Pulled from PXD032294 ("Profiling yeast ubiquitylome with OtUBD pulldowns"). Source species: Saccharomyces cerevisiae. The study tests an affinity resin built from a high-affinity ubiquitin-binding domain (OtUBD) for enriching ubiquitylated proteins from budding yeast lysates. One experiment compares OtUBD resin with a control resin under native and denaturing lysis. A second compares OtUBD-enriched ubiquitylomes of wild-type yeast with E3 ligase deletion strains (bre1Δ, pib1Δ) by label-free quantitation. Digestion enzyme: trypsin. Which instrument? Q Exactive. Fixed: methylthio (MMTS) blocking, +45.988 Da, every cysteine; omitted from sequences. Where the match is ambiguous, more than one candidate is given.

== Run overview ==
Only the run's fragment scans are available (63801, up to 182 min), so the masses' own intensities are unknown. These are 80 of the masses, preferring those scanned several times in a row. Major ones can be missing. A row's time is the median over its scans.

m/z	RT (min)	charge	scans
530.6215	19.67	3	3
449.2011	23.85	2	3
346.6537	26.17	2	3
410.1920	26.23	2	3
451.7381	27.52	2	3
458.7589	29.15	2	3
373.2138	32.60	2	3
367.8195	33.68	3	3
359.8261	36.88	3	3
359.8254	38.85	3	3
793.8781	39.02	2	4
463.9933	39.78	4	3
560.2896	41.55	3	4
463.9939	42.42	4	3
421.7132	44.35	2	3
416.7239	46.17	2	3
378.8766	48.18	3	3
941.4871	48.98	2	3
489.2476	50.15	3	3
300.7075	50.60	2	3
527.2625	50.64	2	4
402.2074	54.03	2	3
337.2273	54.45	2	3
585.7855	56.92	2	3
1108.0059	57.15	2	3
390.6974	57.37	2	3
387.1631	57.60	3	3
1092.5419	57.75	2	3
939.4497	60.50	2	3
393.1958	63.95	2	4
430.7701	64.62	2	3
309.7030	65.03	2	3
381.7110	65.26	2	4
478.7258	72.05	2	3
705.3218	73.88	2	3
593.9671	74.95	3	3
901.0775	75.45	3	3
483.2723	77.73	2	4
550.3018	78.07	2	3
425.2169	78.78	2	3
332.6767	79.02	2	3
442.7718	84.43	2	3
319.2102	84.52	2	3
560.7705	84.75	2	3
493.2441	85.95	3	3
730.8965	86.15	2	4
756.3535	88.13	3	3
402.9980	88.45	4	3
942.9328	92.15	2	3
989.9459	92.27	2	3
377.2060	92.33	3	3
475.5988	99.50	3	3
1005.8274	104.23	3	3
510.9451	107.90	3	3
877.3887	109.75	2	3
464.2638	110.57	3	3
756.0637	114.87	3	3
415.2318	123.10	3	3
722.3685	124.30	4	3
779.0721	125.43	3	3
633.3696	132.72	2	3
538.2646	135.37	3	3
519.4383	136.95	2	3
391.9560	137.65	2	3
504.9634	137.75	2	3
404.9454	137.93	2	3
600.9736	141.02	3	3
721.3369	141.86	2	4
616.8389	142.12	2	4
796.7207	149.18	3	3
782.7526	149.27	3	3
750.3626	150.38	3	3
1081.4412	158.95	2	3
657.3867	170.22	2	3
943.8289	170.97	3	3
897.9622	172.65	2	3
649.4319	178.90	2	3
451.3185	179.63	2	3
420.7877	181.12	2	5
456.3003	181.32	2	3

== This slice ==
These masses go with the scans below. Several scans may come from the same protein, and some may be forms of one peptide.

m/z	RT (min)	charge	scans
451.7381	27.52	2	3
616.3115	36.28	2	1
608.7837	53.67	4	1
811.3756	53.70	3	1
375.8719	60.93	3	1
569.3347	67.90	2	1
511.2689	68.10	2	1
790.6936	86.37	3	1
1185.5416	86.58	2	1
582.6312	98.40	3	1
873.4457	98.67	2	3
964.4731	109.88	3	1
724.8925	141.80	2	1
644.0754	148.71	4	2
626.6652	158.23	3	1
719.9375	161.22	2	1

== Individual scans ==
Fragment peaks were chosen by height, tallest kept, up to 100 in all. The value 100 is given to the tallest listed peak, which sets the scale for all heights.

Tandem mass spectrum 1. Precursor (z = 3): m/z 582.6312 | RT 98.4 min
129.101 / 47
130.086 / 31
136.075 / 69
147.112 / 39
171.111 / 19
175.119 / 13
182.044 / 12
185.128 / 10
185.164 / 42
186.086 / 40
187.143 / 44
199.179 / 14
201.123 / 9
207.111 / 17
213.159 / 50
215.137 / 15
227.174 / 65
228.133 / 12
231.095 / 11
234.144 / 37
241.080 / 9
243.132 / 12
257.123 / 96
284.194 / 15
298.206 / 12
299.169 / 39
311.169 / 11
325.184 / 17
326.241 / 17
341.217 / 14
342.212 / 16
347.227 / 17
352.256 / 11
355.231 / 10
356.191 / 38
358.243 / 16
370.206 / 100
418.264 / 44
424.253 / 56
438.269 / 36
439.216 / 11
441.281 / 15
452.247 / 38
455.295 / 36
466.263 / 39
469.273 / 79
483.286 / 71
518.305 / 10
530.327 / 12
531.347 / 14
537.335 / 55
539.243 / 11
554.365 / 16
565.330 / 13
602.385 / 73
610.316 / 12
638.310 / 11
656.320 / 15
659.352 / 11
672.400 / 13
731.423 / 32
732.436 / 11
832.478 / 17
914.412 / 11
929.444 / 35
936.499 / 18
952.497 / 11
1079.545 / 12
Best hit: LPSDGSVEETEAIAISK
Chance of being right: 0.99
Protein: Arrestin-related trafficking adapter 6 (ALY1, P36117)
What each peak is: 602.385 is y6 | 129.101 is y1-H2O | 418.264 is y4 | 147.112 is y1 | 234.144 is y2 | 731.423 is y7 | 130.086 is y1-NH3 | 347.227 is y3 | 832.478 is y8 | 656.320 is b7 | 531.347 is y5 | 914.412 is b9 | 539.243 is b6-H2O | 638.310 is b7-H2O | 201.123 is y4-NH3²⁺

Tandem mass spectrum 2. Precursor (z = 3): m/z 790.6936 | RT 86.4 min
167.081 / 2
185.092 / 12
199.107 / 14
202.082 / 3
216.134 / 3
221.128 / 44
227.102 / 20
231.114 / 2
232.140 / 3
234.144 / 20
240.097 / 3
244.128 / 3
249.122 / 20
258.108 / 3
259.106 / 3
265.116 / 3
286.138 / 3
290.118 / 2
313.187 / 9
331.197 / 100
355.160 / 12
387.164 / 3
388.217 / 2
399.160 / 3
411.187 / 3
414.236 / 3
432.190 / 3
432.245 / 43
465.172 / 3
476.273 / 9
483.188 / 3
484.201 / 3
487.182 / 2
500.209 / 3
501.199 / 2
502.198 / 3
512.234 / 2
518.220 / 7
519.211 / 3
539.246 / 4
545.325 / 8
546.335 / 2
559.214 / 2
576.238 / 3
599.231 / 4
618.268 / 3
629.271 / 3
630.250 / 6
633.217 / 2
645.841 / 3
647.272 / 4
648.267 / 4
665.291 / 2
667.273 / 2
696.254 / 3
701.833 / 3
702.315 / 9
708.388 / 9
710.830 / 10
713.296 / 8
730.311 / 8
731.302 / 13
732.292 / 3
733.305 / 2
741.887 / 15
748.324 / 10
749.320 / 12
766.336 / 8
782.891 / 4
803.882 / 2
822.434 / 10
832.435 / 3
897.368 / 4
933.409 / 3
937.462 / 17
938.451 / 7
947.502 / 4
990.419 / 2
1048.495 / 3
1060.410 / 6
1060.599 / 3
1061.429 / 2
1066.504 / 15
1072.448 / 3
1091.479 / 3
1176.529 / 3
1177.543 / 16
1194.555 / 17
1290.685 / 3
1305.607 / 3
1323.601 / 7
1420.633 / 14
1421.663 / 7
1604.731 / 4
Best hit: TFSNSGATPSPEQEDNYLTPSK
Chance of being right: 0.99
Protein: Arrestin-related trafficking adapter 6 (ALY1, P36117)
What each peak is: 331.197 is y3 | 221.128 is a2 | 432.245 is y4 | 249.122 is b2 | 234.144 is y2 | 227.102 is internal-PE | 937.462 is y8 | 1194.555 is y10 | 1177.543 is y10-NH3 | 1066.504 is y9 | 199.107 is internal-TP | 1420.633 is y12 | 749.320 is b8-NH3 | 355.160 is internal-PEQ | 185.092 is internal-PS | 710.830 is y12²⁺ | 822.434 is y7 | 748.324 is b8-H2O | 313.187 is y3-H2O | 702.315 is y12-NH3²⁺ | 708.388 is y6 | 545.325 is y5 | 766.336 is b8 | 1323.601 is y11 | 599.231 is internal-PEQED | 1604.731 is y14 | 539.246 is internal-PSPEQ | 647.272 is b7-H2O | 648.267 is b7-NH3 | 286.138 is internal-TPS | 1176.529 is b12 | 411.187 is internal-PSPE | 202.082 is internal-SN | 414.236 is y4-H2O | 216.134 is y2-H2O | 258.108 is internal-EQ | 432.190 is b4-H2O | 484.201 is internal-PEQE | 576.238 is b6-H2O | 701.833 is y12-H2O²⁺ | 1305.607 is y11-H2O | 1048.495 is y9-H2O | 240.097 is internal-EQ-H2O | 519.211 is b5-H2O | 665.291 is b7 | 167.081 is internal-PS-H2O | 231.114 is b2-H2O

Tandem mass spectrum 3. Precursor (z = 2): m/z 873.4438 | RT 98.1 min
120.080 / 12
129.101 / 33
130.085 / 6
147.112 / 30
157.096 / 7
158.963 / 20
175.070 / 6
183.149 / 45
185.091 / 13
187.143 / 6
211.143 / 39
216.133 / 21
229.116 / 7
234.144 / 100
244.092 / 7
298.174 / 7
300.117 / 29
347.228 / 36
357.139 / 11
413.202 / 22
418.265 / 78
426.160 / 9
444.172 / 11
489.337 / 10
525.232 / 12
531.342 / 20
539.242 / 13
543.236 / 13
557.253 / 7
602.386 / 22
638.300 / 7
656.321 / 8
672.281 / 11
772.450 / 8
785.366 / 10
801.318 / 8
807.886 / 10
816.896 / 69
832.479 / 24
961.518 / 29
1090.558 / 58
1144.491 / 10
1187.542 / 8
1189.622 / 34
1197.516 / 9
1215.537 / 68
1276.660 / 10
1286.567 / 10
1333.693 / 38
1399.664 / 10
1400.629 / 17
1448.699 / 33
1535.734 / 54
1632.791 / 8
The same neutral mass as scan 1, in a different charge state and at about the same time. Recurring here: scan 1's b7, y1, y2, y3, y4, y5, y6 and y8.
Best hit: LPSDGSVEETEAIAISK
Chance of being right: 0.99
Protein: Arrestin-related trafficking adapter 6 (ALY1, P36117)
What each peak is: 234.144 is y2 | 418.265 is y4 | 816.896 is y16²⁺ | 1215.537 is b12 | 1090.558 is y10 | 1535.734 is y15 | 183.149 is a2 | 211.143 is b2 | 1333.693 is y13 | 347.228 is y3 | 1189.622 is y11 | 1448.699 is y14 | 129.101 is y1-H2O | 147.112 is y1 | 961.518 is y9 | 300.117 is internal-PSD | 832.479 is y8 | 602.386 is y6 | 413.202 is b4 | 216.133 is y2-H2O | 531.342 is y5 | 185.091 is internal-PS | 543.236 is internal-PSDGSV | 539.242 is b6-H2O | 357.139 is internal-PSDG | 444.172 is internal-PSDGS | 807.886 is y16-H2O²⁺ | 1399.664 is b14 | 1144.491 is b11 | 1276.660 is y12 | 785.366 is b8 | 1197.516 is b12-H2O | 656.321 is b7 | 1187.542 is a12 | 1632.791 is y16 | 298.174 is b3 | 229.116 is internal-VE | 157.096 is internal-PS-CO | 557.253 is b6 | 130.085 is y1-NH3

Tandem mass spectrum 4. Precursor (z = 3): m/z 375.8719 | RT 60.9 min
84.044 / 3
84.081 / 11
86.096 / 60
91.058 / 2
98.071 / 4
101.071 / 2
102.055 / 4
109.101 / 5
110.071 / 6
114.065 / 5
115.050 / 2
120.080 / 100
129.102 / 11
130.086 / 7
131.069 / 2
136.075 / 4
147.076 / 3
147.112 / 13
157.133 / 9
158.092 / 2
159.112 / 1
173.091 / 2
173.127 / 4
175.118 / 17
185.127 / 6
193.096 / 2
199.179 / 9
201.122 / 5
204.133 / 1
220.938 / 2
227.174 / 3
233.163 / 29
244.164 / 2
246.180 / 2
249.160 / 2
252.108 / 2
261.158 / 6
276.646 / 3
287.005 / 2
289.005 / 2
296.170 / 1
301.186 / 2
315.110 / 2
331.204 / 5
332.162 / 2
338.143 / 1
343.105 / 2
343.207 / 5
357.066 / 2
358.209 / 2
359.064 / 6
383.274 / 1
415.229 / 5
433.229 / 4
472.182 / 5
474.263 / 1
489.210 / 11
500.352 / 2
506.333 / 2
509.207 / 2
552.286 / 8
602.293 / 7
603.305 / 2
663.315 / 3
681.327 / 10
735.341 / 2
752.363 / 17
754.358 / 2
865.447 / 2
Best hit: FLLAEHNGPK
Chance of being right: 0.99
Protein: Arrestin-related trafficking adapter 6 (ALY1, P36117)
What each peak is: 120.080 is imm F | 86.096 is imm L/I | 233.163 is a2 | 752.363 is y7 | 147.112 is y1 | 84.081 is imm K-NH3 | 129.102 is y1-H2O | 681.327 is y6 | 199.179 is internal-LL-CO | 157.133 is internal-LA-CO | 552.286 is y5 | 130.086 is y1-NH3 | 185.127 is internal-LA | 110.071 is imm H | 261.158 is b2 | 415.229 is y4 | 433.229 is y8²⁺ | 102.055 is imm E | 276.646 is y5²⁺ | 227.174 is internal-LL | 663.315 is y6-H2O | 84.044 is imm E-H2O | 332.162 is y6-H2O²⁺ | 301.186 is y3 | 735.341 is y7-NH3 | 244.164 is y2 | 865.447 is y8 | 252.108 is internal-HN | 338.143 is internal-AEH

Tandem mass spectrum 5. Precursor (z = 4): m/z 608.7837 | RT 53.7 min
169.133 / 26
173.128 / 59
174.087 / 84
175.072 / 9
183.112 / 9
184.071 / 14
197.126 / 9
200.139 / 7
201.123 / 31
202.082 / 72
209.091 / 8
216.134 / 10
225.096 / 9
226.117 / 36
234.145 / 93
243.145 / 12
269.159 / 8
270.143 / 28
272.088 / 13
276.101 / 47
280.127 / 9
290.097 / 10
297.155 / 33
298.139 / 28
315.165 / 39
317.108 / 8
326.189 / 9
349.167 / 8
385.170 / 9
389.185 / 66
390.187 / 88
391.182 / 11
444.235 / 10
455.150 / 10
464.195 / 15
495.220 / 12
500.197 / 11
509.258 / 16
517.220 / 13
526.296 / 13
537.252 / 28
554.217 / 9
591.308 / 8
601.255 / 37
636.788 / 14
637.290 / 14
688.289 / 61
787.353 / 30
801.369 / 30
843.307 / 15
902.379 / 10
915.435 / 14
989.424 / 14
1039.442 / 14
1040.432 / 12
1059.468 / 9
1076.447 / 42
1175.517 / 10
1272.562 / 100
Best hit: NSLSSDNLSNKPVSSDVSHDDSK
Chance of being right: 0.99
Protein: Arrestin-related trafficking adapter 6 (ALY1, P36117)
What each peak is: 1272.562 is y12 | 234.145 is y2 | 174.087 is a2 | 202.082 is b2 | 688.289 is y6 | 173.128 is internal-SL-CO | 1076.447 is y10 | 315.165 is b3 | 601.255 is y5 | 297.155 is b3-H2O | 201.123 is internal-SL | 801.369 is y15²⁺ | 787.353 is y7 | 298.139 is b3-NH3 | 169.133 is internal-PV-CO | 464.195 is y4 | 184.071 is b2-H2O | 637.290 is y12²⁺ iso1 | 636.788 is y12²⁺ | 989.424 is y9 | 272.088 is internal-SSD-H2O | 243.145 is internal-NK | 216.134 is y2-H2O | 902.379 is y8 | 1175.517 is y11 | 455.150 is internal-SHDD | 290.097 is internal-SSD | 197.126 is internal-PV | 1059.468 is y20²⁺ | 385.170 is b4-NH3 | 183.112 is internal-SL-H2O | 175.072 is internal-SS | 225.096 is internal-SH | 349.167 is y3 | 317.108 is internal-SDN

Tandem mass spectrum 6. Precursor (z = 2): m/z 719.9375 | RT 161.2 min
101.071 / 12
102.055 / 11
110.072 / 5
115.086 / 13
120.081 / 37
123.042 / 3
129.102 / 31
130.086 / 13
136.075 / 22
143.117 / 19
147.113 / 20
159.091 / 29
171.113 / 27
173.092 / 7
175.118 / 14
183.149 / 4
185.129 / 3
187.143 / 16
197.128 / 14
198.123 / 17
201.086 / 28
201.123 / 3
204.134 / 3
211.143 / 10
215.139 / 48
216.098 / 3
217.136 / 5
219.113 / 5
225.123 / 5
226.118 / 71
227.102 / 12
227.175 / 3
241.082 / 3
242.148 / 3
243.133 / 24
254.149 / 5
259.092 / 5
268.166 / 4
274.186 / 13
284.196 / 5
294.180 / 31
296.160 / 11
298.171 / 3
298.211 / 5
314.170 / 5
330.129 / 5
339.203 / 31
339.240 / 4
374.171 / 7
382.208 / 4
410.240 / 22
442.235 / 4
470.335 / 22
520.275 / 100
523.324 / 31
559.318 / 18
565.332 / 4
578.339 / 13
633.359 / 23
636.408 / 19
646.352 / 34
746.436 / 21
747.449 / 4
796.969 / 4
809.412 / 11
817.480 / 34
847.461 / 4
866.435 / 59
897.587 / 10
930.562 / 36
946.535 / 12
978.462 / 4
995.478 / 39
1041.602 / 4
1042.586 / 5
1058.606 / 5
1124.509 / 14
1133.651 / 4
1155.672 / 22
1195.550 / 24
Best hit: GLLPQLAIIPEFK
Chance of being right: 0.99
Protein: Quinidine resistance protein 3 (QDR3, P38227)
What each peak is: 520.275 is y4 | 120.081 is imm F | 930.562 is y8 | 817.480 is y7 | 294.180 is y2 | 339.203 is internal-LPQ | 129.102 is y1-H2O | 523.324 is internal-PQLAI | 171.113 is b2 | 633.359 is y5 | 1155.672 is y10 | 410.240 is internal-PQLA | 746.436 is y6 | 147.113 is y1 | 143.117 is a2 | 636.408 is internal-PQLAII | 130.086 is y1-NH3 | 578.339 is y10²⁺ | 101.071 is imm Q | 102.055 is imm E | 374.171 is internal-PEF | 284.196 is b3 | 298.211 is internal-LAI | 1041.602 is y9-NH3

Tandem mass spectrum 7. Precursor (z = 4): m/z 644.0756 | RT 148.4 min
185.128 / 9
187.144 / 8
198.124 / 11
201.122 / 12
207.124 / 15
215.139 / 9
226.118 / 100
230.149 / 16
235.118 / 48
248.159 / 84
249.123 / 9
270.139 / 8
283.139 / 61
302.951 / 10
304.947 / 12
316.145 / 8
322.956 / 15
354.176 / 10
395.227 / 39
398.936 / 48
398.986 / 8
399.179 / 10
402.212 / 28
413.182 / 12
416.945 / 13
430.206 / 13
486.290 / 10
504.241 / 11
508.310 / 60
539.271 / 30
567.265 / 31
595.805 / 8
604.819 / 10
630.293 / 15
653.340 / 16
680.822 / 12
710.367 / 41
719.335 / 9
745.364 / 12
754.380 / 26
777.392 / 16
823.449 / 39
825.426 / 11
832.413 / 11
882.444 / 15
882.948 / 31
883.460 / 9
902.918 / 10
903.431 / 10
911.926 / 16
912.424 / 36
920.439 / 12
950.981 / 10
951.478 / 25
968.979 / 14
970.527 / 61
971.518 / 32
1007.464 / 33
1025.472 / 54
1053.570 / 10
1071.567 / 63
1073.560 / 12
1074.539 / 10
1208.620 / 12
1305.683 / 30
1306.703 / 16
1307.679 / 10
Best hit: GSVPANFHGNSLSPHTFISDLFTK
Chance of being right: 0.99
Protein: Arrestin-related trafficking adapter 6 (ALY1, P36117)
What each peak is: 226.118 is b3-H2O | 248.159 is y2 | 1071.567 is y9 | 283.139 is internal-PAN | 970.527 is y8 | 508.310 is y4 | 235.118 is internal-PH | 710.367 is y6 | 395.227 is y3 | 823.449 is y7 | 567.265 is internal-PANFH | 882.948 is y16²⁺ iso1 | 1305.683 is y11 | 653.340 is y11²⁺ | 777.392 is y21³⁺ | 230.149 is y2-H2O | 882.444 is y16²⁺ | 207.124 is internal-PH-CO | 430.206 is internal-PANF | 201.122 is internal-SL | 1208.620 is y10 | 1053.570 is y9-H2O | 604.819 is y10²⁺ | 950.981 is y17²⁺ | 249.123 is internal-TF | 595.805 is y10-H2O²⁺

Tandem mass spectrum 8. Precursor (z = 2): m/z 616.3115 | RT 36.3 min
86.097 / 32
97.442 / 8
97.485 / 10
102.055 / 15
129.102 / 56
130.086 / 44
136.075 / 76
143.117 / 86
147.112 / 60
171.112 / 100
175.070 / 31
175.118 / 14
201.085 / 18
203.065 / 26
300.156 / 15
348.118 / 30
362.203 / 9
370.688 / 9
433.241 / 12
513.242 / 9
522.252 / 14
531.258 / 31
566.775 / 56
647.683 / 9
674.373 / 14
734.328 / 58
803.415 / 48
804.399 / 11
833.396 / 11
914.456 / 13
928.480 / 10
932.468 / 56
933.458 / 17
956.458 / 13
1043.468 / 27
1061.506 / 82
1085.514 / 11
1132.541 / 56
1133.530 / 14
Best hit: VAEEEERLEK
Chance of being right: 0.99
Protein: Respiratory supercomplex factor 2, mitochondrial (RCF2, P53721)
What each peak is: 171.112 is b2 | 143.117 is a2 | 1061.506 is y8 | 147.112 is y1 | 129.102 is y1-H2O | 566.775 is y9²⁺ | 1132.541 is y9 | 932.468 is y7 | 803.415 is y6 | 130.086 is y1-NH3 | 86.097 is imm L/I | 531.258 is y8²⁺ | 201.085 is internal-AE | 300.156 is b3 | 102.055 is imm E | 674.373 is y5 | 522.252 is y8-H2O²⁺ | 956.458 is b8 | 914.456 is y7-H2O | 1085.514 is b9

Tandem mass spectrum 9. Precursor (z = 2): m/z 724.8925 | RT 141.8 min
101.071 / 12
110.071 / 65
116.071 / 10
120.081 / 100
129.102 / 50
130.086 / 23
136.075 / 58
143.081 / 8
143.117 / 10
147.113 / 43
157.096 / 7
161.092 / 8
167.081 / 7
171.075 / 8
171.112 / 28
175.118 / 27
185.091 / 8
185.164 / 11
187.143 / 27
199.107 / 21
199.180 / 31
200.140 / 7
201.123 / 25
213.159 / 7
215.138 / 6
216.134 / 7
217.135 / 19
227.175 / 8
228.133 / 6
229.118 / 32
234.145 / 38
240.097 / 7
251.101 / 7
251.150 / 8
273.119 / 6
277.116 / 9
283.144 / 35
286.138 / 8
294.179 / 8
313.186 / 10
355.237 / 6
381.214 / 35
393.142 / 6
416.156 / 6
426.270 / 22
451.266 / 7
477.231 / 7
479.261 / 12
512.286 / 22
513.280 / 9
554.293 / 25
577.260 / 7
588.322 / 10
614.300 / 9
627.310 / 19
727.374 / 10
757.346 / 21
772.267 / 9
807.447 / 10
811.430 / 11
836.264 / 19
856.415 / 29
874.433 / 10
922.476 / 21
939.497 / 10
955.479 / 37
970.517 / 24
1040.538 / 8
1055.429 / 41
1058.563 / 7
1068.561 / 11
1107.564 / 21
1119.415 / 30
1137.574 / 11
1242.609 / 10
Best hit: DLLHYDVVIFSK
Chance of being right: 0.99
Protein: Arrestin-related trafficking adapter 6 (ALY1, P36117)
What each peak is: 120.081 is imm F | 110.071 is imm H | 136.075 is imm Y | 129.102 is y1-H2O | 147.113 is y1 | 234.145 is y2 | 955.479 is b8 | 381.214 is y3 | 229.118 is b2 | 199.180 is internal-LL-CO | 856.415 is b7 | 554.293 is y9²⁺ | 201.123 is a2 | 970.517 is y8 | 130.086 is y1-NH3 | 1107.564 is y9 | 757.346 is b6 | 479.261 is b4 | 185.164 is internal-VI-CO | 1068.561 is b9 | 807.447 is y7 | 227.175 is internal-LL | 251.150 is internal-LH | 451.266 is a4 | 477.231 is internal-YDVV | 213.159 is internal-VI | 216.134 is y2-H2O | 416.156 is internal-HYD

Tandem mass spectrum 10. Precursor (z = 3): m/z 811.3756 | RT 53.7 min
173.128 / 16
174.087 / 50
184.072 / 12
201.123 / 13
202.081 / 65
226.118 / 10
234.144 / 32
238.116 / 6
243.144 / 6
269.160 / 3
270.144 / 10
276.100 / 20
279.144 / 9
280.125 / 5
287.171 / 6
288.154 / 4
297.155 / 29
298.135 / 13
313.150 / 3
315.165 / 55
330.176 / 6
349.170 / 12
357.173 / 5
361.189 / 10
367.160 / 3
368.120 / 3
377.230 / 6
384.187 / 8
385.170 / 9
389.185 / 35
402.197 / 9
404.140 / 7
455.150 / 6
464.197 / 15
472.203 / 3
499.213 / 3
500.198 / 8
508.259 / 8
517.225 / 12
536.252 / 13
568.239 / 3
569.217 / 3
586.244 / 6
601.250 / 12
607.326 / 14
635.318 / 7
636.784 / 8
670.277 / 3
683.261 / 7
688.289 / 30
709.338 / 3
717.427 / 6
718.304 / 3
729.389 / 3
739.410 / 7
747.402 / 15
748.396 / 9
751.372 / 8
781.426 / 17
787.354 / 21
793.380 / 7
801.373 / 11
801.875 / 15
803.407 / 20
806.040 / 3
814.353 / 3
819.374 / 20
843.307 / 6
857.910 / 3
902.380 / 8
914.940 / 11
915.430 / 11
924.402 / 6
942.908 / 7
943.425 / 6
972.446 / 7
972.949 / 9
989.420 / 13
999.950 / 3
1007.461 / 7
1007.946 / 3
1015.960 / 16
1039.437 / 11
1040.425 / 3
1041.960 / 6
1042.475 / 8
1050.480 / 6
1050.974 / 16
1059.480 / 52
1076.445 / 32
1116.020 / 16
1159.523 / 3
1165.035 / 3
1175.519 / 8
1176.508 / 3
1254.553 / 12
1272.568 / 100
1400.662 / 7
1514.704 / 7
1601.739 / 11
Same neutral mass as scan 5, in a different charge state and at about the same time. The peaks in common include that scan's y8, y9, y10, y11, y12, y12²⁺, y15²⁺ and y20²⁺.
Best hit: NSLSSDNLSNKPVSSDVSHDDSK
Chance of being right: 0.99
Protein: Arrestin-related trafficking adapter 6 (ALY1, P36117)
What each peak is: 1272.568 is y12 | 202.081 is b2 | 315.165 is b3 | 1059.480 is y20²⁺ | 174.087 is a2 | 234.144 is y2 | 1076.445 is y10 | 688.289 is y6 | 297.155 is b3-H2O | 787.354 is y7 | 1116.020 is y21²⁺ | 1050.974 is y20-NH3²⁺ | 1015.960 is y19²⁺ | 173.128 is internal-SL-CO | 801.875 is y15²⁺ iso1 | 464.197 is y4 | 298.135 is b3-NH3 | 201.123 is internal-SL | 989.420 is y9 | 601.250 is y5 | 184.072 is b2-H2O | 349.170 is y3 | 1254.553 is y12-H2O | 801.373 is y15²⁺ | 1601.739 is y15 | 914.940 is y17²⁺ | 270.144 is internal-SLS-H2O | 972.949 is y18²⁺ iso1 | 402.197 is b4 | 385.170 is b4-NH3 | 902.380 is y8 | 636.784 is y12²⁺ | 1042.475 is b20²⁺ | 384.187 is b4-H2O | 1175.519 is y11 | 1400.662 is y13 | 404.140 is internal-SSDN | 972.446 is y18²⁺ | 1514.704 is y14 | 287.171 is a3 | 455.150 is internal-SHDD | 243.144 is internal-NK | 1050.480 is y20-H2O²⁺ | 330.176 is internal-SNK | 586.244 is b6-H2O | 288.154 is internal-SLS | 472.203 is b5-NH3 | 670.277 is y6-H2O | 857.910 is y16²⁺ | 718.304 is b7 | 814.353 is b8-NH3 | 368.120 is internal-HDD

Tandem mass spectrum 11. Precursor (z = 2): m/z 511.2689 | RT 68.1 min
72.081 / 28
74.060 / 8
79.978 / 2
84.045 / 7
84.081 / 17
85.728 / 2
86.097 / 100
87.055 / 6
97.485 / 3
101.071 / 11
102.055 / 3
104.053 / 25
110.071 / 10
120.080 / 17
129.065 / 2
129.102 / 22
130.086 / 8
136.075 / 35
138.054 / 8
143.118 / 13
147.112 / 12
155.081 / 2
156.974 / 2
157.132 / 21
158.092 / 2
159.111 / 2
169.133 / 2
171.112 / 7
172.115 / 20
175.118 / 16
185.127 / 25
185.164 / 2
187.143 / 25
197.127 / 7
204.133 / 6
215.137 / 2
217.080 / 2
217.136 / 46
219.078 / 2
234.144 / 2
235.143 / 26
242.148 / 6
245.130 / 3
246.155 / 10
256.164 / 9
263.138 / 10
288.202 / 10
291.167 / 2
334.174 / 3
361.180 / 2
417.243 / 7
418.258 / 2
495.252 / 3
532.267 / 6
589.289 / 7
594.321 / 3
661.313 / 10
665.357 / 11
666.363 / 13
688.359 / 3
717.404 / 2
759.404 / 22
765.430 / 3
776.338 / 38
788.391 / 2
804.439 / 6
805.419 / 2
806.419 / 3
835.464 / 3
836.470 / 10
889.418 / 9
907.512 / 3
Best hit: YVAVIDDAR
Chance of being right: 0.99
Protein: Syntaxin UFE1 (UFE1, P41834)
What each peak is: 86.097 is imm L/I | 136.075 is imm Y | 72.081 is imm V | 235.143 is a2 | 759.404 is y7 | 175.118 is y1 | 246.155 is y2 | 263.138 is b2 | 589.289 is y5 | 334.174 is b3 | 688.359 is y6 | 245.130 is b2-H2O | 361.180 is y3 | 158.092 is y1-NH3

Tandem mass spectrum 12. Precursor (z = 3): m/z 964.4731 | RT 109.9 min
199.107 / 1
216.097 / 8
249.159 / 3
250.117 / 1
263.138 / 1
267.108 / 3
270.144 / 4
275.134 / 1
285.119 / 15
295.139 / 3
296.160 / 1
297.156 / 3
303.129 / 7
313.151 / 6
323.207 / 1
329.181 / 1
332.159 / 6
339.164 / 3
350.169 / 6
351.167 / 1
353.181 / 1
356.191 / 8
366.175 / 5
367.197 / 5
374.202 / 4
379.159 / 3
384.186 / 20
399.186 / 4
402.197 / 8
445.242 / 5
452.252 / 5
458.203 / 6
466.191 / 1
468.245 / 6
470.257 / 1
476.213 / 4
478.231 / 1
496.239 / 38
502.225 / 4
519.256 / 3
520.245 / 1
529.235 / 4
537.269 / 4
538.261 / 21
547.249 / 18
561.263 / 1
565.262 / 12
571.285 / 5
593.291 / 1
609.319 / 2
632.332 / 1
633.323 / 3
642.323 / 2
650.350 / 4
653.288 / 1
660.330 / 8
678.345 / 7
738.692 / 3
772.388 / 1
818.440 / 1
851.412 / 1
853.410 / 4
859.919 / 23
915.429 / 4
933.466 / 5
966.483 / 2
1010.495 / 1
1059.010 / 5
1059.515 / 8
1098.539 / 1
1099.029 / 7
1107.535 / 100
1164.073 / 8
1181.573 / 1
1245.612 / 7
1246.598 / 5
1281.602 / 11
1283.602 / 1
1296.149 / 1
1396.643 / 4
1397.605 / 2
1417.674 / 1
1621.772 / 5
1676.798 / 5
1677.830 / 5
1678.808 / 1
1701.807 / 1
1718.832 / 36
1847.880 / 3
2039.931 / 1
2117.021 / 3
Best hit: SGASVYIPPTAEPPKDNSNLSLDAYER
Chance of being right: 0.99
Protein: Arrestin-related trafficking adapter 6 (ALY1, P36117)
What each peak is: 1107.535 is y20²⁺ | 496.239 is internal-PPTAE | 1718.832 is y15 | 859.919 is y15²⁺ | 538.261 is y4 | 384.186 is b5-H2O | 547.249 is b6-H2O | 285.119 is b4-H2O | 565.262 is b6 | 1281.602 is y11 | 402.197 is b5 | 1059.515 is y19²⁺ iso1 | 216.097 is b3 | 1164.073 is y21²⁺ | 660.330 is b7-H2O | 1245.612 is y22²⁺ | 303.129 is b4 | 678.345 is b7 | 1099.029 is y20-NH3²⁺ | 350.169 is internal-SVY | 332.159 is internal-SVY-H2O | 367.197 is internal-PPTA | 1059.010 is y19²⁺ | 1621.772 is y14 | 452.252 is internal-EPPK | 537.269 is a6 | 853.410 is y7 | 270.144 is internal-PTA | 399.186 is internal-PTAE | 1396.643 is y12 | 915.429 is y16-H2O²⁺ | 650.350 is a7 | 374.202 is a5 | 1847.880 is y16 | 2117.021 is y19 | 966.483 is y8 | 1098.539 is y20-H2O²⁺ | 593.291 is internal-PPTAEP | 653.288 is y5 | 1701.807 is y15-NH3 | 520.245 is y4-H2O | 199.107 is internal-PT | 296.160 is internal-PPT | 263.138 is internal-VY | 275.134 is a4 | 1010.495 is y18²⁺ | 323.207 is internal-PPK | 851.412 is y15-NH3²⁺

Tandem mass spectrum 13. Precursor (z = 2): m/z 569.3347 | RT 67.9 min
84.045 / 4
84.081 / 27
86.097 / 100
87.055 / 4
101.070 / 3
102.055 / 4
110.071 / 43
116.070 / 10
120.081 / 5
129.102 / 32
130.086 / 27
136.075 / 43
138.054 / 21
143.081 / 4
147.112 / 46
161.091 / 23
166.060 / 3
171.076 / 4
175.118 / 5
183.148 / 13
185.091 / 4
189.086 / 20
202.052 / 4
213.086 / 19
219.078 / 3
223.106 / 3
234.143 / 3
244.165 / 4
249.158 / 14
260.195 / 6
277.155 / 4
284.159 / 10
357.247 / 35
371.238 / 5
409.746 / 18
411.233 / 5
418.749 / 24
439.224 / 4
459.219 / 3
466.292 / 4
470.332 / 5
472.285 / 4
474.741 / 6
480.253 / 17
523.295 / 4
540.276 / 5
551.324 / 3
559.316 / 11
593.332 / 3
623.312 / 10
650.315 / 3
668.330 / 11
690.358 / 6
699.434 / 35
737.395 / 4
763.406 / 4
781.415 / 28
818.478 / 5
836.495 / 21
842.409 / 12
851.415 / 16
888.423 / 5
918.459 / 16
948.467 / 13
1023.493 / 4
Best hit: STIHTQLPIK
Chance of being right: 0.99
Protein: Arrestin-related trafficking adapter 6 (ALY1, P36117)
What each peak is: 86.097 is imm L/I | 147.112 is y1 | 110.071 is imm H | 357.247 is y3 | 699.434 is y6 | 129.102 is y1-H2O | 781.415 is b7 | 84.081 is imm K-NH3 | 130.086 is y1-NH3 | 418.749 is y7²⁺ | 161.091 is a2 | 836.495 is y7 | 189.086 is b2 | 409.746 is y7-H2O²⁺ | 480.253 is internal-IHTQ | 668.330 is b6 | 284.159 is b3-H2O | 260.195 is y2 | 818.478 is y7-H2O | 411.233 is a4 | 470.332 is y4 | 540.276 is b5 | 171.076 is b2-H2O | 439.224 is b4 | 466.292 is y8-H2O²⁺ | 763.406 is b7-H2O | 84.045 is imm Q-NH3 | 650.315 is b6-H2O | 101.070 is imm Q

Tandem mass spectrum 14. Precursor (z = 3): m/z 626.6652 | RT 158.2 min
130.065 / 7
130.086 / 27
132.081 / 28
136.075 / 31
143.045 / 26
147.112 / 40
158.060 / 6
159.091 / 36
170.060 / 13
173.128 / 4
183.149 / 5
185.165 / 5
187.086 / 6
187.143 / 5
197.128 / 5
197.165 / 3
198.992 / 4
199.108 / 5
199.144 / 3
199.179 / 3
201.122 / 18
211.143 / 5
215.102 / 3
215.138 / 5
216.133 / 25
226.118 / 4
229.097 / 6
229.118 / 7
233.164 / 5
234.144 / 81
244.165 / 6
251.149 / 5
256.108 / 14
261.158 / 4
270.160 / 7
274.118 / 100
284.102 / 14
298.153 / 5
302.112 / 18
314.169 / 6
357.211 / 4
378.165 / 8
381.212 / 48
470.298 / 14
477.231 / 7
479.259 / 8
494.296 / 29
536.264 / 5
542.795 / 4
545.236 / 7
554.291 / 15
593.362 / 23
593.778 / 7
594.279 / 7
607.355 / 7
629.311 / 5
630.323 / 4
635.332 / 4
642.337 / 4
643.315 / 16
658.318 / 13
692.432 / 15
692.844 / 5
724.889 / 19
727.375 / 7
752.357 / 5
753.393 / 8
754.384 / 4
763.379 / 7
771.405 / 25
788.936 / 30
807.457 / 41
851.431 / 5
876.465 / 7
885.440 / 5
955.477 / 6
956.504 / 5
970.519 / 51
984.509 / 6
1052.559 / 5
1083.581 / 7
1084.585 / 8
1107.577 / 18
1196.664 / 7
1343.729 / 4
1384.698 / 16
Against scan 9, the neutral mass is about 429.20 Da heavier. Recurring here: scan 9's y1, y2, y3, y7, y8, y9 and y9²⁺. Shifted by that mass: that scan's b2 to 658.318 (b5 here).
Best hit: DWKDLLHYDVVIFSK
Chance of being right: 0.99
Protein: Arrestin-related trafficking adapter 6 (ALY1, P36117)
What each peak is: 274.118 is a2 | 234.144 is y2 | 970.519 is y8 | 381.212 is y3 | 807.457 is y7 | 147.112 is y1 | 159.091 is imm W | 136.075 is imm Y | 788.936 is y13²⁺ | 494.296 is y4 | 130.086 is y1-NH3 | 771.405 is b6 | 216.133 is y2-H2O | 593.362 is y5 | 724.889 is y12²⁺ | 201.122 is internal-DL-CO | 1107.577 is y9 | 302.112 is b2 | 643.315 is b10²⁺ | 554.291 is y9²⁺ | 692.432 is y6 | 284.102 is b2-H2O | 470.298 is internal-KDLL | 658.318 is b5 | 378.165 is internal-YDV | 479.259 is internal-DLLH | 753.393 is b6-H2O | 594.279 is b9²⁺ iso1 | 229.118 is internal-DL | 477.231 is internal-YDVV | 545.236 is b4 | 593.778 is b9²⁺ | 314.169 is internal-DVV | 692.844 is b11²⁺ | 536.264 is b8²⁺ | 233.164 is internal-IF-CO | 251.149 is internal-LH | 261.158 is internal-IF | 357.211 is internal-KDL | 630.323 is a5 | 199.144 is internal-VV | 215.102 is internal-DV

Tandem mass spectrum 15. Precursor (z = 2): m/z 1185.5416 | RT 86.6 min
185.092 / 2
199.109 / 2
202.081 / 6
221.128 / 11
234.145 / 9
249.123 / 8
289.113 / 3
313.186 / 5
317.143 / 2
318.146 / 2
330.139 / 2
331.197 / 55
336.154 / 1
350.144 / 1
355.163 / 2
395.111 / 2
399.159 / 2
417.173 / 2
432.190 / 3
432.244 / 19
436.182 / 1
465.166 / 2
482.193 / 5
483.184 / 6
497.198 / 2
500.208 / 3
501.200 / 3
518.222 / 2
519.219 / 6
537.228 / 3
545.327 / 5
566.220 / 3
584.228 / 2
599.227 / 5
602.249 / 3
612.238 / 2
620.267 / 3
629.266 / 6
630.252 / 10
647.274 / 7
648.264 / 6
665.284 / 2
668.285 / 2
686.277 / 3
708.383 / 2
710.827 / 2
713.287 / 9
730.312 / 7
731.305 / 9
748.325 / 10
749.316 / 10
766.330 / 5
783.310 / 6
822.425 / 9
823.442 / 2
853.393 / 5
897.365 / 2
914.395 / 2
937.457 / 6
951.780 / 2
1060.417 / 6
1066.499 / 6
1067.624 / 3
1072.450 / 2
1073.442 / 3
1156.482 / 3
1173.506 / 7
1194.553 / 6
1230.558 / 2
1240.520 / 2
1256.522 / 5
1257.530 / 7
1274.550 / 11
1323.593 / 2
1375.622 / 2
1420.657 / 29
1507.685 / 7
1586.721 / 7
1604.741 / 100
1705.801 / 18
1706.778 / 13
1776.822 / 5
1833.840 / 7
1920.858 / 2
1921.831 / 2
The same neutral mass as scan 2, at another charge and at about the same time. Shared peaks include that scan's y7, y8, y9, y10, y11, y12, y12²⁺ and y14.
Best hit: TFSNSGATPSPEQEDNYLTPSK
Chance of being right: 0.99
Protein: Arrestin-related trafficking adapter 6 (ALY1, P36117)
What each peak is: 1604.741 is y14 | 331.197 is y3 | 1420.657 is y12 | 432.244 is y4 | 1705.801 is y15 | 221.128 is a2 | 749.316 is b8-NH3 | 748.325 is b8-H2O | 234.145 is y2 | 822.425 is y7 | 249.123 is b2 | 647.274 is b7-H2O | 1833.840 is y17 | 1586.721 is y14-H2O | 1507.685 is y13 | 202.081 is internal-SN | 937.457 is y8 | 519.219 is b5-H2O | 1066.499 is y9 | 1194.553 is y10 | 648.264 is b7-NH3 | 313.186 is y3-H2O | 766.330 is b8 | 599.227 is internal-PEQED | 853.393 is y15²⁺ | 1776.822 is y16 | 545.327 is y5 | 432.190 is b4-H2O | 289.113 is internal-SNS | 537.228 is b5 | 710.827 is y12²⁺ | 318.146 is b3-H2O | 185.092 is internal-PS | 665.284 is b7 | 668.285 is internal-PSPEQE | 708.383 is y6 | 1920.858 is y18 | 1323.593 is y11 | 330.139 is internal-NSGA | 317.143 is internal-SGAT | 199.109 is internal-TP | 436.182 is internal-FSNS | 336.154 is b3

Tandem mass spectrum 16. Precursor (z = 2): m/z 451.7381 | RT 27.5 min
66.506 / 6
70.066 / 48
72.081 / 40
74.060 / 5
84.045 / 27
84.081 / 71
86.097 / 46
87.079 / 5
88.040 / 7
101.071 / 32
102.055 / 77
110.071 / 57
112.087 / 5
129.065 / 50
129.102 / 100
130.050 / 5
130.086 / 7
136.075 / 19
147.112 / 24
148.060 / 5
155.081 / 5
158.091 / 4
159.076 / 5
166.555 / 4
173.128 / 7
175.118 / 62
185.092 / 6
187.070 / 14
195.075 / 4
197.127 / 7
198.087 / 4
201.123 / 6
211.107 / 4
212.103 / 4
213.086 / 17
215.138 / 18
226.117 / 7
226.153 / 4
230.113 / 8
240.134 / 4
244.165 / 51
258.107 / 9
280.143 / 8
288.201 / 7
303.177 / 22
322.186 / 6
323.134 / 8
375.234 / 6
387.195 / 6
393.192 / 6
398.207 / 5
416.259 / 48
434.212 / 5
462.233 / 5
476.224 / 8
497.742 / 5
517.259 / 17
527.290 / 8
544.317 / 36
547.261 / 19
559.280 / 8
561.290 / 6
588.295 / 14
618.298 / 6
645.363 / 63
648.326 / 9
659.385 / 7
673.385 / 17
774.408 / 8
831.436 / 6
Best hit: AGETQLQR
Chance of being right: 0.99
Protein: Quinidine resistance protein 3 (QDR3, P38227)
What each peak is: 102.055 is imm E | 645.363 is y5 | 175.118 is y1 | 129.065 is b2 | 416.259 is y3 | 86.097 is imm L/I | 544.317 is y4 | 101.071 is a2 | 84.045 is imm E-H2O | 303.177 is y2 | 258.107 is b3 | 527.290 is y4-NH3 | 230.113 is a3 | 774.408 is y6 | 831.436 is y7 | 112.087 is imm R-NH3 | 74.060 is imm T | 158.091 is y1-NH3

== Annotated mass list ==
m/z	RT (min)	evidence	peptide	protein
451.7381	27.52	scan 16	AGETQLQR	QDR3
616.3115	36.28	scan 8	VAEEEERLEK	RCF2
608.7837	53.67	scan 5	NSLSSDNLSNKPVSSDVSHDDSK	ALY1
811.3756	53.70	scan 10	NSLSSDNLSNKPVSSDVSHDDSK	ALY1
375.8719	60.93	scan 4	FLLAEHNGPK	ALY1
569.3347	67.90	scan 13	STIHTQLPIK	ALY1
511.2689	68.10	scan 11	YVAVIDDAR	UFE1
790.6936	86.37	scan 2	TFSNSGATPSPEQEDNYLTPSK	ALY1
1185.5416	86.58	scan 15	TFSNSGATPSPEQEDNYLTPSK	ALY1
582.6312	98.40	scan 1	LPSDGSVEETEAIAISK	ALY1
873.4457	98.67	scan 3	LPSDGSVEETEAIAISK	ALY1
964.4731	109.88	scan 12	SGASVYIPPTAEPPKDNSNLSLDAYER	ALY1
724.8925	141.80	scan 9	DLLHYDVVIFSK	ALY1
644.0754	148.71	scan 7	GSVPANFHGNSLSPHTFISDLFTK	ALY1
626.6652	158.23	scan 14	DWKDLLHYDVVIFSK	ALY1
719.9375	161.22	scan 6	GLLPQLAIIPEFK	QDR3

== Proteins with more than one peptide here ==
- Scans 1, 2, 3, 4, 5, 7, 9, 10, 12, 13, 14 and 15: 9 peptides of Arrestin-related trafficking adapter 6 (ALY1, P36117). These scans cover residues 154-203, 219-264, 316-325, 329-360 and 415-424 of its 915 residues.
- Scans 6 and 16: 2 peptides of Quinidine resistance protein 3 (QDR3, P38227). These scans cover residues 84-96 and 368-375 of its 689 residues.